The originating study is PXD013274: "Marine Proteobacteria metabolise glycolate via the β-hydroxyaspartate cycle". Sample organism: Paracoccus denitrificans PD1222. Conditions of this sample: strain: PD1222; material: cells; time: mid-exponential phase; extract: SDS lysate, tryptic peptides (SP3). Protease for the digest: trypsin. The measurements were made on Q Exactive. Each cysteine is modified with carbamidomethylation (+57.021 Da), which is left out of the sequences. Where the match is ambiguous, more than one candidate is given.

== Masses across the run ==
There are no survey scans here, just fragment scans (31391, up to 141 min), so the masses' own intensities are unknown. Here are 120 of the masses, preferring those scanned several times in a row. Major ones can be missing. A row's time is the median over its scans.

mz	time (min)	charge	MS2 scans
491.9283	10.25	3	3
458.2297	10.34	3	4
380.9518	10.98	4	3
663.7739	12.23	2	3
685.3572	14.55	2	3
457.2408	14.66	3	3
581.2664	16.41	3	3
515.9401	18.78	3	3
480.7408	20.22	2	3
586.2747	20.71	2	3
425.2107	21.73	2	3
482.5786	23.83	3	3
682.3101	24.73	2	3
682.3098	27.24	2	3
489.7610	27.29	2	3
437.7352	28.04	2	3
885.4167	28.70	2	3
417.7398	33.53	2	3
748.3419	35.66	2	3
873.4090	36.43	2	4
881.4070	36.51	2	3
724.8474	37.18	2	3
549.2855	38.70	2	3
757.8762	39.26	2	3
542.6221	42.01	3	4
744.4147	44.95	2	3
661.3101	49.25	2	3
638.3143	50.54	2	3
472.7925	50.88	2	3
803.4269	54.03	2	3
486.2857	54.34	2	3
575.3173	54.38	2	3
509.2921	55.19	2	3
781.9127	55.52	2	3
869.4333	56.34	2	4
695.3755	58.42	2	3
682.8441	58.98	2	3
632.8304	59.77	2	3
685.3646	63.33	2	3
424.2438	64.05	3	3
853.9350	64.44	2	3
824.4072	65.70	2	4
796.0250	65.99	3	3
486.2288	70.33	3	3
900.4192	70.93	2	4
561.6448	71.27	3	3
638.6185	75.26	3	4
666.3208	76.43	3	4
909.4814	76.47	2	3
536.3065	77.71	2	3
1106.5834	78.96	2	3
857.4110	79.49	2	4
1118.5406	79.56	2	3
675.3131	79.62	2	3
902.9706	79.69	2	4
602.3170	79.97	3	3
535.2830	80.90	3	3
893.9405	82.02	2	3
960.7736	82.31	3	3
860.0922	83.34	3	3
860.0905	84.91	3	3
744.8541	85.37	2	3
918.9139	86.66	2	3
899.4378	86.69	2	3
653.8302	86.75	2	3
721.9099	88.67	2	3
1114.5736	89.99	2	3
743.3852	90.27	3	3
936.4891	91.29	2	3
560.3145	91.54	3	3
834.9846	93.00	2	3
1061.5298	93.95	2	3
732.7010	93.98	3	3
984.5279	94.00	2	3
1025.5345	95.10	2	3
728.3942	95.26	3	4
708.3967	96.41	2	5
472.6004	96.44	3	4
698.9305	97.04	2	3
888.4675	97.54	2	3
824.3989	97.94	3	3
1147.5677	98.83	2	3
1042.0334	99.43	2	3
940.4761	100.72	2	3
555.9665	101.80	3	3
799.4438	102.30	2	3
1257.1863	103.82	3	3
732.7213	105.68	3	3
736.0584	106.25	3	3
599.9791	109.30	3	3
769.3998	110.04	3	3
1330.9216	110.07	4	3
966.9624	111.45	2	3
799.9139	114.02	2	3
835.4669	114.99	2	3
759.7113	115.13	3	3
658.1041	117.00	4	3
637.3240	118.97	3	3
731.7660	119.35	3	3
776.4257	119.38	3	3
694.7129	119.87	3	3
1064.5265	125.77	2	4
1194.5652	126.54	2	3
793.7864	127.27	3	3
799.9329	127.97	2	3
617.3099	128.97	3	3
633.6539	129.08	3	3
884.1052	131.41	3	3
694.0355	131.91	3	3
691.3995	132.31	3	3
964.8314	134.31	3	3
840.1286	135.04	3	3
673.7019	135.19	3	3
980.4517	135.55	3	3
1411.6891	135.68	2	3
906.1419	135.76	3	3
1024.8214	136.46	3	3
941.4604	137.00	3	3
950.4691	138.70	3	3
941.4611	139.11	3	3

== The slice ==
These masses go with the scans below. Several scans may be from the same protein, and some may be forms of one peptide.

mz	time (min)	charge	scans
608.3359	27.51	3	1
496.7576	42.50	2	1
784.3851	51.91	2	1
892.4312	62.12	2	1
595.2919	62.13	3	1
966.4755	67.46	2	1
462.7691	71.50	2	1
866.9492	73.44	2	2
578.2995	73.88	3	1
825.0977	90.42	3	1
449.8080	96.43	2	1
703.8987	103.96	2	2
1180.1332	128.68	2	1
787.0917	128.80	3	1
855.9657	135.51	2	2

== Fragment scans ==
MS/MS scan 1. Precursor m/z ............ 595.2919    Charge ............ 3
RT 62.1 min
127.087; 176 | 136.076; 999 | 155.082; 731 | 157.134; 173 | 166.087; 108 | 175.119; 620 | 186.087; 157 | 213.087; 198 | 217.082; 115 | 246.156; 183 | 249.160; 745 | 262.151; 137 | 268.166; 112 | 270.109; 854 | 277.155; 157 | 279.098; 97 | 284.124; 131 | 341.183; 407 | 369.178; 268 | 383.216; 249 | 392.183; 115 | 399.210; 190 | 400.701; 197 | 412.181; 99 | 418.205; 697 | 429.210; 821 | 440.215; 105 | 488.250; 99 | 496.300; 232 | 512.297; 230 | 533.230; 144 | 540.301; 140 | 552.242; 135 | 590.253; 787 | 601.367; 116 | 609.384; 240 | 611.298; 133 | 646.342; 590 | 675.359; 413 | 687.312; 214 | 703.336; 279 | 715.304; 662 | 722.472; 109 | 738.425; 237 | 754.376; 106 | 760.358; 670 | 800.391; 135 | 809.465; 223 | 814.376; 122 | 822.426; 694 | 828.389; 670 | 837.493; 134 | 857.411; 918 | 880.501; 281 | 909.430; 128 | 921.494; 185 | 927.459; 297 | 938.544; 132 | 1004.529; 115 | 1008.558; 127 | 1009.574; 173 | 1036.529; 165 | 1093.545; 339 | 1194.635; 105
Candidate: LDEHGYIVPGLGDAGDR [confident, 99%]
From: Uracil phosphoribosyltransferase (upp, A1B467)
Ion assignments: 127.087 = internal PG-CO, 136.076 = immonium Y, 155.082 = internal PG, 175.119 = y1, 249.160 = internal YI-CO, 268.166 = internal PGL, 277.155 = internal YI, 418.205 = y4, 429.210 = y9²⁺, 440.215 = internal PGLGD, 533.230 = y5, 552.242 = b5, 590.253 = y6, 687.312 = a6, 703.336 = y7, 715.304 = b6, 760.358 = y8, 800.391 = a7, 828.389 = b7, 857.411 = y9, 927.459 = b8

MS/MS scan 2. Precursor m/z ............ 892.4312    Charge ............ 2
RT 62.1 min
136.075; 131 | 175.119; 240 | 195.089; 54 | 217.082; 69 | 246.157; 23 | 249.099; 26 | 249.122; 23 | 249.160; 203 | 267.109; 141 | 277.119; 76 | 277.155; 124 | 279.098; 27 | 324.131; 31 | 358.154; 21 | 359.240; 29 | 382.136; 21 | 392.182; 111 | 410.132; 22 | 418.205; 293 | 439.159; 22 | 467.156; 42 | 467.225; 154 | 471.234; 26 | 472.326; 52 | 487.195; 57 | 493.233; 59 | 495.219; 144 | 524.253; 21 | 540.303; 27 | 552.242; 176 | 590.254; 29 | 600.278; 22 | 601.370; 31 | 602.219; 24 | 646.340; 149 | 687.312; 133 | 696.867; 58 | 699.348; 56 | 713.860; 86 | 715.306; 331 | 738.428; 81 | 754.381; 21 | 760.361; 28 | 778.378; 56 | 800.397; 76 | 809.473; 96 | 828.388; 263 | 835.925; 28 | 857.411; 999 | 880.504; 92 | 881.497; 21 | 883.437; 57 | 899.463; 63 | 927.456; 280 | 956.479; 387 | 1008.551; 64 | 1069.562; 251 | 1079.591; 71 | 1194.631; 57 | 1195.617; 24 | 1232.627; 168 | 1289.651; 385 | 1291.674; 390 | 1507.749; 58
Same neutral mass as scan 1, at another charge and at about the same time. Shared peaks include scan 1's b6, b7, b8, y1, y4, y6, y8 and y9.
Candidate: LDEHGYIVPGLGDAGDR [confident, 99%]
From: Uracil phosphoribosyltransferase (upp, A1B467)
Ion assignments: 136.075 = immonium Y, 175.119 = y1, 195.089 = internal HG, 249.099 = internal EH-H2O, 249.160 = internal YI-CO, 267.109 = internal EH, 277.155 = internal YI, 324.131 = internal EHG, 358.154 = internal HGY, 382.136 = internal DEH, 418.205 = y4, 439.159 = internal DEHG, 467.225 = a4, 471.234 = internal HGYI, 487.195 = internal EHGY, 495.219 = b4, 552.242 = b5, 590.254 = y6, 687.312 = a6, 713.860 = y14²⁺, 715.306 = b6, 760.361 = y8, 778.378 = y15²⁺, 800.397 = a7, 828.388 = b7, 857.411 = y9, 883.437 = parent-H2O²⁺, 899.463 = a8, 927.456 = b8, 956.479 = y10, 1069.562 = y11, 1232.627 = y12, 1289.651 = y13

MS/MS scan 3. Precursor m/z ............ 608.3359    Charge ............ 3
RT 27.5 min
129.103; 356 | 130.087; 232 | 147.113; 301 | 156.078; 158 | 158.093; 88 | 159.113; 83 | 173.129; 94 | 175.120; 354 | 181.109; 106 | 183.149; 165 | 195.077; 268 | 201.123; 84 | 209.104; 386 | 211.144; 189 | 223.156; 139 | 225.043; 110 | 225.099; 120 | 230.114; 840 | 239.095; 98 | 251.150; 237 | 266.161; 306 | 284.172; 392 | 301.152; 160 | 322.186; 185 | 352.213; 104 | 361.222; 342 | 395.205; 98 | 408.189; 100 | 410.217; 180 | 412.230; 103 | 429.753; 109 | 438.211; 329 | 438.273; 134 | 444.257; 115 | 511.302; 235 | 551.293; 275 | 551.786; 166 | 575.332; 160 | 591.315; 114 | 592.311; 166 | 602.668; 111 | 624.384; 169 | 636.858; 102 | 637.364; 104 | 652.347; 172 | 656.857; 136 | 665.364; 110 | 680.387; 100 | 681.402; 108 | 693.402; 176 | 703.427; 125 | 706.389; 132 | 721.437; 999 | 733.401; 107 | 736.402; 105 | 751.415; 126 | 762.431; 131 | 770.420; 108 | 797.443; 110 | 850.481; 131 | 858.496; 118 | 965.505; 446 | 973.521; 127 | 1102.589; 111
Candidate: TQAHLTVVDHPLVQHK [confident, 99%]
From: Uracil phosphoribosyltransferase (upp, A1B467)
Ion assignments: 129.103 = y1-H2O, 130.087 = y1-NH3, 147.113 = y1, 173.129 = internal TV-CO, 181.109 = internal AH-CO, 183.149 = internal PL-CO, 201.123 = internal TV, 209.104 = internal AH, 211.144 = internal PL, 223.156 = internal HL-CO, 230.114 = b2, 251.150 = internal HL, 266.161 = y2-H2O, 284.172 = y2, 301.152 = b3, 322.186 = internal AHL, 361.222 = y6²⁺, 395.205 = y3-NH3, 410.217 = a4, 412.230 = y3, 429.753 = y7²⁺, 438.211 = b4, 438.273 = internal PLVQ, 511.302 = y4, 551.293 = b5, 551.786 = b10²⁺, 575.332 = internal PLVQH, 591.315 = b11-H2O²⁺, 602.668 = parent-NH3³⁺, 624.384 = y5, 636.858 = y11²⁺, 637.364 = y11²⁺+i, 652.347 = b6, 656.857 = b12²⁺, 693.402 = y12²⁺, 706.389 = b13²⁺, 721.437 = y6, 733.401 = b7-H2O, 751.415 = b7, 770.420 = b14²⁺, 797.443 = y14²⁺, 850.481 = b8, 858.496 = y7, 965.505 = b9, 973.521 = y8

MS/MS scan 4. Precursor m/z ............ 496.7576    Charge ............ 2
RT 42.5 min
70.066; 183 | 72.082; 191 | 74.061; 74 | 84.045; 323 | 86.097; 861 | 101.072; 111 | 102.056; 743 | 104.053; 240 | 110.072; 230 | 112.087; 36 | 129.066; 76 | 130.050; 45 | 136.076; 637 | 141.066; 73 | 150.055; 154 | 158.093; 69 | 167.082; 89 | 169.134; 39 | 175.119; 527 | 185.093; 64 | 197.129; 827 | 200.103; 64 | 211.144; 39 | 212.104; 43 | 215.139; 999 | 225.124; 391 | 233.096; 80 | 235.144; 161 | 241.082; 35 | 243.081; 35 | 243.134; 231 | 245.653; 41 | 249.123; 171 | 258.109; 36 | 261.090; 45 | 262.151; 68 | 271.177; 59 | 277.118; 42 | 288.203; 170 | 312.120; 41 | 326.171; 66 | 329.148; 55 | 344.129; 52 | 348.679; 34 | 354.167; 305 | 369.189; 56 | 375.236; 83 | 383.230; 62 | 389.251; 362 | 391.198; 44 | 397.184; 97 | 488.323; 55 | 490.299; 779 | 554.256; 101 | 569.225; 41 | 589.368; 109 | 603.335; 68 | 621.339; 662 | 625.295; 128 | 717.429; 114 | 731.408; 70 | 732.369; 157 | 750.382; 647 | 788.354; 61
Candidate: ELEMTTIR [confident, 99%]
From: Uracil phosphoribosyltransferase (upp, A1B467)
Ion assignments: 74.061 = immonium T, 84.045 = immonium E-H2O, 86.097 = immonium L/I, 102.056 = a1, 104.053 = immonium M, 112.087 = immonium R-NH3, 158.093 = y1-NH3, 175.119 = y1, 215.139 = a2, 225.124 = b2-H2O, 233.096 = internal MT, 243.081 = internal EM-H2O, 243.134 = b2, 245.653 = y4²⁺, 261.090 = internal EM, 271.177 = y2-NH3, 288.203 = y2, 354.167 = b3-H2O, 389.251 = y3, 490.299 = y4, 603.335 = y5-H2O, 621.339 = y5, 732.369 = y6-H2O, 750.382 = y6

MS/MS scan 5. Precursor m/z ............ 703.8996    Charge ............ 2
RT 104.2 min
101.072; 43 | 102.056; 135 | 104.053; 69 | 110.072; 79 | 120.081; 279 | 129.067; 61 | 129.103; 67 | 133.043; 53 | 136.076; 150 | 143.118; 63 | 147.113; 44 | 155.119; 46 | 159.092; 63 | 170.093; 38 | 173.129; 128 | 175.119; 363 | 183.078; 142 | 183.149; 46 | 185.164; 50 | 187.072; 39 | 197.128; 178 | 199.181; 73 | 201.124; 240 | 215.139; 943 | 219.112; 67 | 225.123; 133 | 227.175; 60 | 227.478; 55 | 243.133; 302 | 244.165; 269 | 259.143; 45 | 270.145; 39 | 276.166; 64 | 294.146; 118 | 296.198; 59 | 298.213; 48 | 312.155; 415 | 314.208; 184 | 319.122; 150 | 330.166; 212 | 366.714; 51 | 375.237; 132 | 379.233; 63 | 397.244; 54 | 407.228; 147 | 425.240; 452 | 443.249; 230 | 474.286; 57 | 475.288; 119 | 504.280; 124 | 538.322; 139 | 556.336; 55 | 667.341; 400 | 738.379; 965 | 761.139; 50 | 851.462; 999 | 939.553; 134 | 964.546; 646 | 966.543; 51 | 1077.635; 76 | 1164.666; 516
Candidate: EISLLLAYEVTR [confident, 99%]
From: Uracil phosphoribosyltransferase (upp, A1B467)
Ion assignments: 102.056 = a1, 136.076 = immonium Y, 173.129 = internal IS-CO, 175.119 = y1, 199.181 = internal LL-CO, 201.124 = internal IS, 215.139 = a2, 225.123 = b2-H2O, 227.175 = internal LL, 243.133 = b2, 259.143 = y2-NH3, 276.166 = y2, 296.198 = internal ISL-H2O, 298.213 = internal LLA, 312.155 = b3-H2O, 314.208 = internal ISL, 330.166 = b3, 375.237 = y3, 425.240 = b4-H2O, 443.249 = b4, 504.280 = y4, 538.322 = b5-H2O, 556.336 = b5, 667.341 = y5, 738.379 = y6, 851.462 = y7, 964.546 = y8, 1077.635 = y9, 1164.666 = y10

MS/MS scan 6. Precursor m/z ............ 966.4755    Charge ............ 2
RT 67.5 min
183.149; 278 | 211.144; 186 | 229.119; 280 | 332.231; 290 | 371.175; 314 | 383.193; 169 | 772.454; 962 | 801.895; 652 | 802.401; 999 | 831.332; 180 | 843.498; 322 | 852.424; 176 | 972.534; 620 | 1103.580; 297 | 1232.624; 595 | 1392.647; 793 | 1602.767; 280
Candidate: IDTPLCEMEAPTLEGKK [confident, 99%]
From: Uracil phosphoribosyltransferase (upp, A1B467)
Ion assignments: 183.149 = internal PL-CO, 211.144 = internal PL, 229.119 = b2, 332.231 = y3, 371.175 = internal PLC, 772.454 = y7, 801.895 = y14²⁺, 802.401 = y14²⁺+i, 843.498 = y8, 852.424 = y15²⁺, 972.534 = y9, 1103.580 = y10, 1232.624 = y11, 1392.647 = y12, 1602.767 = y14

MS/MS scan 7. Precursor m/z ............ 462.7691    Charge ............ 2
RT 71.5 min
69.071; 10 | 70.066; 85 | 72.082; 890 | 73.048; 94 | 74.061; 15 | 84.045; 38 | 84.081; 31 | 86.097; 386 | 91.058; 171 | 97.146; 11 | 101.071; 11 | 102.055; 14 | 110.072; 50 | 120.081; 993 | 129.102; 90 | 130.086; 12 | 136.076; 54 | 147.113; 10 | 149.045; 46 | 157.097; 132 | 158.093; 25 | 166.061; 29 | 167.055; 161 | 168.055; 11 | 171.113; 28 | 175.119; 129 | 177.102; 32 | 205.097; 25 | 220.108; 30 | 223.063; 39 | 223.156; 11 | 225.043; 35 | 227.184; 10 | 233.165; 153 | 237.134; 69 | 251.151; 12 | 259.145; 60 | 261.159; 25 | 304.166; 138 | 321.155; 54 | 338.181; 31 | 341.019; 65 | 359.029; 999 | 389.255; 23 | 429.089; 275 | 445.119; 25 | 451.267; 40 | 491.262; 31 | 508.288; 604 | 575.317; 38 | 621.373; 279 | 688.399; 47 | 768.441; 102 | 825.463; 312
Candidate: VGFIGLYR [confident, 99%]
From: Uracil phosphoribosyltransferase (upp, A1B467)
Ion assignments: 72.082 = immonium V, 86.097 = immonium L/I, 120.081 = immonium F, 129.102 = a2, 136.076 = immonium Y, 157.097 = b2, 158.093 = y1-NH3, 171.113 = internal IG, 175.119 = y1, 177.102 = internal GF-CO, 205.097 = internal GF, 233.165 = internal FI-CO, 261.159 = internal FI, 304.166 = b3, 321.155 = y2-NH3, 338.181 = y2, 451.267 = y3, 491.262 = y4-NH3, 508.288 = y4, 621.373 = y5, 768.441 = y6, 825.463 = y7

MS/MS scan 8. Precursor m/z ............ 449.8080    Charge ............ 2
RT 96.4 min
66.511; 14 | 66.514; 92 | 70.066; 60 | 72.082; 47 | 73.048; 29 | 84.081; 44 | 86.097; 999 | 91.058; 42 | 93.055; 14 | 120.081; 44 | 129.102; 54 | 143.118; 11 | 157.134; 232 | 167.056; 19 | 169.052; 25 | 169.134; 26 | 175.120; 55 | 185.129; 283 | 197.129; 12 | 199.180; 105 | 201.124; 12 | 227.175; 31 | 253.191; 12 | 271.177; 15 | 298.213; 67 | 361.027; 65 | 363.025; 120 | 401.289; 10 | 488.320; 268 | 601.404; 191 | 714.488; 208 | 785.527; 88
Candidate: LALISILR [confident, 99%]
From: Uracil phosphoribosyltransferase (upp, A1B467)
Ion assignments: 86.097 = immonium L/I, 157.134 = a2, 175.120 = y1, 185.129 = b2, 199.180 = internal LI-CO, 201.124 = internal IS, 227.175 = internal LI, 271.177 = y2-NH3, 298.213 = b3, 401.289 = y3, 488.320 = y4, 601.404 = y5, 714.488 = y6, 785.527 = y7

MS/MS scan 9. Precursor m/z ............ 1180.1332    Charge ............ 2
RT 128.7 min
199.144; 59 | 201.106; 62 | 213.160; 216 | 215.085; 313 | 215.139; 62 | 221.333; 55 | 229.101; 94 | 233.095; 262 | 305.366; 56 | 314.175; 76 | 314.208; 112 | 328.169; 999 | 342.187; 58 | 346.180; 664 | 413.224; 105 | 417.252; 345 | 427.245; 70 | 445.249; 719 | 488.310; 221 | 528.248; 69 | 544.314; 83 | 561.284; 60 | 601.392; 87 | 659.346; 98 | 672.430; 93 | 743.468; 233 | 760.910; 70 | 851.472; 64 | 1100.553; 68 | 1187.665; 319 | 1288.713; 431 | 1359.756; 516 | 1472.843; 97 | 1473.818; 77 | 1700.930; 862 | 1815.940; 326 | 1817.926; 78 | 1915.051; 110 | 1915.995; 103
Candidate: MTIVVDPMLATGNSSVAAIDLLK [confident, 99%]
From: Uracil phosphoribosyltransferase (upp, A1B467)
Ion assignments: 199.144 = internal VV, 201.106 = internal PM-CO, 213.160 = internal IV, 215.085 = b2-H2O, 215.139 = internal TI, 229.101 = internal PM, 233.095 = b2, 314.208 = internal TIV, 328.169 = b3-H2O, 342.187 = internal PML, 346.180 = b3, 413.224 = internal PMLA, 417.252 = a4, 445.249 = b4, 488.310 = y4, 544.314 = b5, 601.392 = y5, 659.346 = b6, 672.430 = y6, 743.468 = y7, 1187.665 = y12, 1288.713 = y13, 1359.756 = y14, 1472.843 = y15, 1700.930 = y17, 1815.940 = y18

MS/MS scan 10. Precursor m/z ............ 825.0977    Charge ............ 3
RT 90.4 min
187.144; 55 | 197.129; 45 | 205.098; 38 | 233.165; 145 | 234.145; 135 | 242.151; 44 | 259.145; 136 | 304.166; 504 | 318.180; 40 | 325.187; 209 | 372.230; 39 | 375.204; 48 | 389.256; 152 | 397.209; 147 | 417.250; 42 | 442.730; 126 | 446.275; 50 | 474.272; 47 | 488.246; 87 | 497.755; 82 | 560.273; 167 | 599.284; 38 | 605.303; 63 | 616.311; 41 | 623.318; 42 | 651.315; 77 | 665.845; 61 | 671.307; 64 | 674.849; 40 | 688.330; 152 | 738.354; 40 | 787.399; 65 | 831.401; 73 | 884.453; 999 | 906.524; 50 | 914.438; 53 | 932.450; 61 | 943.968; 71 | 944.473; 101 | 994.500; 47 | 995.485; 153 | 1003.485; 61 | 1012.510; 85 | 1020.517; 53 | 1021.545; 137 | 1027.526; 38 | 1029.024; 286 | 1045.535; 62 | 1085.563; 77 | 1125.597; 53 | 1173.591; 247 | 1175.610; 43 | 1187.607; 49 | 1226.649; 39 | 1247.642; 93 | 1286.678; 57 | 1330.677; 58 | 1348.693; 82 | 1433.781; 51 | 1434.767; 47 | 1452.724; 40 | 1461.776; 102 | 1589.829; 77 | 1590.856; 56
Candidate: VGFIGLYRDPETLQPVQYYSK [confident, 99%]
From: Uracil phosphoribosyltransferase (upp, A1B467)
Ion assignments: 197.129 = internal PV, 205.098 = internal GF, 234.145 = y2, 242.151 = internal LQ, 304.166 = b3, 318.180 = internal GFI, 325.187 = internal QPV, 375.204 = internal GFIG, 389.256 = a4, 397.209 = y3, 417.250 = b4, 442.730 = y7²⁺, 446.275 = a5, 474.272 = b5, 497.755 = y8-H2O²⁺, 560.273 = y4, 651.315 = internal PVQYY, 665.845 = b12-H2O²⁺, 671.307 = y5-NH3, 674.849 = b12²⁺, 688.330 = y5, 787.399 = y6, 884.453 = y7, 906.524 = b8, 943.968 = y15²⁺, 944.473 = y15²⁺+i, 994.500 = y8-H2O, 995.485 = y8-NH3, 1012.510 = y8, 1020.517 = y17-NH3²⁺, 1021.545 = b9, 1029.024 = y17²⁺, 1085.563 = y18²⁺, 1125.597 = y9, 1187.607 = y20²⁺, 1226.649 = y10, 1247.642 = b11, 1330.677 = b12-H2O, 1348.693 = b12, 1433.781 = a13, 1461.776 = b13, 1589.829 = b14

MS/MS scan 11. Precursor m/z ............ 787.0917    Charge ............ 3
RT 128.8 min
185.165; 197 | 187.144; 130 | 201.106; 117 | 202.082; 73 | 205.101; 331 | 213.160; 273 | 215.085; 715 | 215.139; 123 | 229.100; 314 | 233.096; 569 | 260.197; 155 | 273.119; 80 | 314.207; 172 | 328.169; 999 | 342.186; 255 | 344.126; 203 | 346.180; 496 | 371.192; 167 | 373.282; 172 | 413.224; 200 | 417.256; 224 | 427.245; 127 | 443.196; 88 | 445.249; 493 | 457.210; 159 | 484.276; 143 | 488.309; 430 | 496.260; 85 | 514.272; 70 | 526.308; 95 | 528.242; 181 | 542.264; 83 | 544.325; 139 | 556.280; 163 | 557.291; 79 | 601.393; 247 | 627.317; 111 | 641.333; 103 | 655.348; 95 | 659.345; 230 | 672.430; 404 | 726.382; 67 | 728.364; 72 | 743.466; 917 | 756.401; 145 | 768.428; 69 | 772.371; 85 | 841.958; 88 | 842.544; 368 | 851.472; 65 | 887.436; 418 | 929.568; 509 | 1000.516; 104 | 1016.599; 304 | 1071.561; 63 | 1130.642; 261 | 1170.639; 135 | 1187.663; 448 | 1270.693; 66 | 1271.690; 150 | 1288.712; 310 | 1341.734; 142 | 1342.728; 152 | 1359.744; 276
Same neutral mass as scan 9, at another charge and at about the same time. Recurring here: that scan's b6, y4, y5, y6, y7, y12, y13 and y14.
Candidate: MTIVVDPMLATGNSSVAAIDLLK [confident, 99%]
From: Uracil phosphoribosyltransferase (upp, A1B467)
Ion assignments: 185.165 = internal IV-CO, 187.144 = y3²⁺, 201.106 = internal PM-CO, 202.082 = internal NS, 205.101 = a2, 213.160 = internal IV, 215.085 = b2-H2O, 215.139 = internal TI, 229.100 = internal PM, 233.096 = b2, 260.197 = y2, 273.119 = internal TGN, 314.207 = internal TIV, 328.169 = b3-H2O, 342.186 = internal PML, 344.126 = internal DPM, 346.180 = b3, 371.192 = internal AAID, 373.282 = y3, 413.224 = internal PMLA, 417.256 = a4, 443.196 = internal VDPM, 445.249 = b4, 457.210 = internal DPML, 488.309 = y4, 514.272 = internal PMLAT, 526.308 = b5-H2O, 601.393 = y5, 641.333 = b6-H2O, 659.345 = b6, 672.430 = y6, 743.466 = y7, 756.401 = b7, 841.958 = y17-H2O²⁺, 842.544 = y8, 887.436 = b8, 929.568 = y9, 1000.516 = b9, 1016.599 = y10, 1071.561 = b10, 1130.642 = y11, 1170.639 = y12-NH3, 1187.663 = y12, 1270.693 = y13-H2O, 1271.690 = y13-NH3, 1288.712 = y13, 1341.734 = y14-H2O, 1342.728 = y14-NH3, 1359.744 = y14

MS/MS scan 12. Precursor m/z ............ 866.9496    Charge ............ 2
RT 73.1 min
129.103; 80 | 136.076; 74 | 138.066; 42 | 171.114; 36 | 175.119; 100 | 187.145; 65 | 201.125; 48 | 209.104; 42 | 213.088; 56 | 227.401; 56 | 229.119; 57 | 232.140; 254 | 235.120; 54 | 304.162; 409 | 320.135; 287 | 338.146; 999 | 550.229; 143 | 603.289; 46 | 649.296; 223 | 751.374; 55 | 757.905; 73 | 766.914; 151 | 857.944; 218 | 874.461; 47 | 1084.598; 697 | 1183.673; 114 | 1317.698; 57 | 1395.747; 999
Candidate: EAHPDVPIVTAALDER [fairly confident, 90%]
From: Uracil phosphoribosyltransferase (upp, A1B467)
Ion assignments: 175.119 = y1, 201.125 = internal VT, 209.104 = internal AH, 213.088 = internal PD, 229.119 = internal LD, 235.120 = internal HP, 304.162 = y2, 320.135 = b3-H2O, 338.146 = b3, 550.229 = b5, 649.296 = b6, 757.905 = y14-H2O²⁺, 766.914 = y14²⁺, 857.944 = parent-H2O²⁺, 874.461 = y8, 1084.598 = y10, 1183.673 = y11, 1395.747 = y13

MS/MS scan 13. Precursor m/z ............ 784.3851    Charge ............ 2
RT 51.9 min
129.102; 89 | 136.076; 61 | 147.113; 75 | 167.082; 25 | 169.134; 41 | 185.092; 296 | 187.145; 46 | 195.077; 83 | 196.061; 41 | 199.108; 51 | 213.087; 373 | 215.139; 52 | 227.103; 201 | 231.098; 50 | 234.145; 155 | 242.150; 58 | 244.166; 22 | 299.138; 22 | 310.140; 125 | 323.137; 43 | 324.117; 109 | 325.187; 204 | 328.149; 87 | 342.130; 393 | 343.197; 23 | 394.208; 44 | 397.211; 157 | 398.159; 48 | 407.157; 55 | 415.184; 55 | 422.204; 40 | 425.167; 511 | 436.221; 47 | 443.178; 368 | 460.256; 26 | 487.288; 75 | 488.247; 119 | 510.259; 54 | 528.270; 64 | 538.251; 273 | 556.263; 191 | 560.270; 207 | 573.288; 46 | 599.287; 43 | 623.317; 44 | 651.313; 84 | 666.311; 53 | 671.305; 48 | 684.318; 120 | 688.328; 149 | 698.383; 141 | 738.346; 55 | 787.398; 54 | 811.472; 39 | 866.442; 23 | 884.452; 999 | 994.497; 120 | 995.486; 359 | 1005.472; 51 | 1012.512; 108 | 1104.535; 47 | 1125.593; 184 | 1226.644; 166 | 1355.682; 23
Relative to scan 10, this peptide measures about 905.52 Da lighter. The peaks in common include scan 10's y3, y4, y5, y6, y7, y8, y9 and y10. Shifted by that mass: scan 10's b11 to 342.130 (b3 here), b12 to 443.178 (b4 here), b13 to 556.263 (b5 here), b14 to 684.318 (b6 here).
Candidate: DPETLQPVQYYSK [confident, 99%]
From: Uracil phosphoribosyltransferase (upp, A1B467)
Ion assignments: 129.102 = y1-H2O, 136.076 = immonium Y, 147.113 = y1, 185.092 = a2, 187.145 = internal TL-CO, 195.077 = b2-H2O, 199.108 = internal PE-CO, 213.087 = b2, 215.139 = internal TL, 227.103 = internal PE, 231.098 = internal ET, 234.145 = y2, 242.150 = internal LQ, 310.140 = internal PET-H2O, 324.117 = b3-H2O, 325.187 = internal QPV, 328.149 = internal PET, 342.130 = b3, 343.197 = internal TLQ, 394.208 = y6²⁺, 397.211 = y3, 415.184 = a4, 425.167 = b4-H2O, 443.178 = b4, 488.247 = internal PVQY, 528.270 = a5, 538.251 = b5-H2O, 556.263 = b5, 560.270 = y4, 651.313 = internal PVQYY, 666.311 = b6-H2O, 671.305 = y5-NH3, 684.318 = b6, 688.328 = y5, 738.346 = internal PVQYYS, 787.398 = y6, 866.442 = y7-H2O, 884.452 = y7, 994.497 = y8-H2O, 995.486 = y8-NH3, 1012.512 = y8, 1125.593 = y9, 1226.644 = y10, 1355.682 = y11

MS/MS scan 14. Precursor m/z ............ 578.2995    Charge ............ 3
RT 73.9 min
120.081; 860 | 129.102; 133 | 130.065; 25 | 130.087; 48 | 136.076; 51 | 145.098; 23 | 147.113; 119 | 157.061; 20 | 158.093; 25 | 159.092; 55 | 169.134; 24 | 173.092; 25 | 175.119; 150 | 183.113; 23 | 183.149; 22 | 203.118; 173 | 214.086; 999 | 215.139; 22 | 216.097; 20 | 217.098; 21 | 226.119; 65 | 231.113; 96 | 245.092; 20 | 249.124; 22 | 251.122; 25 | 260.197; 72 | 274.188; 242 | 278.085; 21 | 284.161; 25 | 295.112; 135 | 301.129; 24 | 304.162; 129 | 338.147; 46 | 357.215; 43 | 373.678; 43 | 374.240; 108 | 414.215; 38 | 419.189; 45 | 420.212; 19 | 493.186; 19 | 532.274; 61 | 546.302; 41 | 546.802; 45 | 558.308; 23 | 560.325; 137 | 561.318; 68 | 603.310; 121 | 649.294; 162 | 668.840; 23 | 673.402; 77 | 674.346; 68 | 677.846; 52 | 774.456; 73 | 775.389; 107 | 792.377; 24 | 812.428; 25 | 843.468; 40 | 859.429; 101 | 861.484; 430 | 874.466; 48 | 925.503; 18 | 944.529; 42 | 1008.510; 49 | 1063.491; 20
Same neutral mass as scan 12, in a different charge state. The peaks in common include that scan's b3, b6, y1, y2 and y8.
Candidate: EAHPDVPIVTAALDER [confident, 99%]
From: Uracil phosphoribosyltransferase (upp, A1B467)
Ion assignments: 158.093 = y1-NH3, 173.092 = a2, 175.119 = y1, 304.162 = y2, 338.147 = b3, 373.678 = b7²⁺, 419.189 = y3, 532.274 = y4, 603.310 = y5, 649.294 = b6, 674.346 = y6, 775.389 = y7, 859.429 = b8, 874.466 = y8

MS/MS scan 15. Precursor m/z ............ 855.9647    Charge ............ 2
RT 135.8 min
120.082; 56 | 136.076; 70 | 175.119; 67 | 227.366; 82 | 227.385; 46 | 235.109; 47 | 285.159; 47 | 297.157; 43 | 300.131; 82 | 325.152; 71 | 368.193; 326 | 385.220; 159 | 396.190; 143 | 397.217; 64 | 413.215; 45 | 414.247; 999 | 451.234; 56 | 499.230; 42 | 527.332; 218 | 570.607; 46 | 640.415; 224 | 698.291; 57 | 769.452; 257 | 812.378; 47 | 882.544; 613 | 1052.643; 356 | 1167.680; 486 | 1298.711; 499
Candidate: AGNGLMDGILELIPAAR [confident, 99%]
From: Uracil phosphoribosyltransferase (upp, A1B467)
Ion assignments: 175.119 = y1, 285.159 = internal NGL, 300.131 = b4, 385.220 = a5, 396.190 = b5-NH3, 397.217 = y4-NH3, 413.215 = b5, 414.247 = y4, 527.332 = y5, 640.415 = y6, 698.291 = b8-H2O, 769.452 = y7, 882.544 = y8, 1052.643 = y10, 1167.680 = y11, 1298.711 = y12

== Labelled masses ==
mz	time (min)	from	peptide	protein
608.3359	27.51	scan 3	TQAHLTVVDHPLVQHK	upp
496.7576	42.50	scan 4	ELEMTTIR	upp
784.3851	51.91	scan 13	DPETLQPVQYYSK	upp
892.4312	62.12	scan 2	LDEHGYIVPGLGDAGDR	upp
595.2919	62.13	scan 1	LDEHGYIVPGLGDAGDR	upp
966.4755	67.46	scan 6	IDTPLCEMEAPTLEGKK	upp
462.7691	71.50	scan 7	VGFIGLYR	upp
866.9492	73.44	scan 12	EAHPDVPIVTAALDER	upp
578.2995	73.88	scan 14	EAHPDVPIVTAALDER	upp
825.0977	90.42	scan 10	VGFIGLYRDPETLQPVQYYSK	upp
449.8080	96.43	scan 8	LALISILR	upp
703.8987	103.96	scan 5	EISLLLAYEVTR	upp
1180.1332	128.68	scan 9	MTIVVDPMLATGNSSVAAIDLLK	upp
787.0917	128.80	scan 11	MTIVVDPMLATGNSSVAAIDLLK	upp
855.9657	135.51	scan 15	AGNGLMDGILELIPAAR	upp

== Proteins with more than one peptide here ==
- Scans 1, 2, 3, 4, 5, 6, 7, 8, 9, 10, 11, 12, 13, 14 and 15: 12 peptides of Uracil phosphoribosyltransferase (upp, A1B467). These scans cover residues 2-17, 37-119, 128-150 and 174-206 of its 211 residues.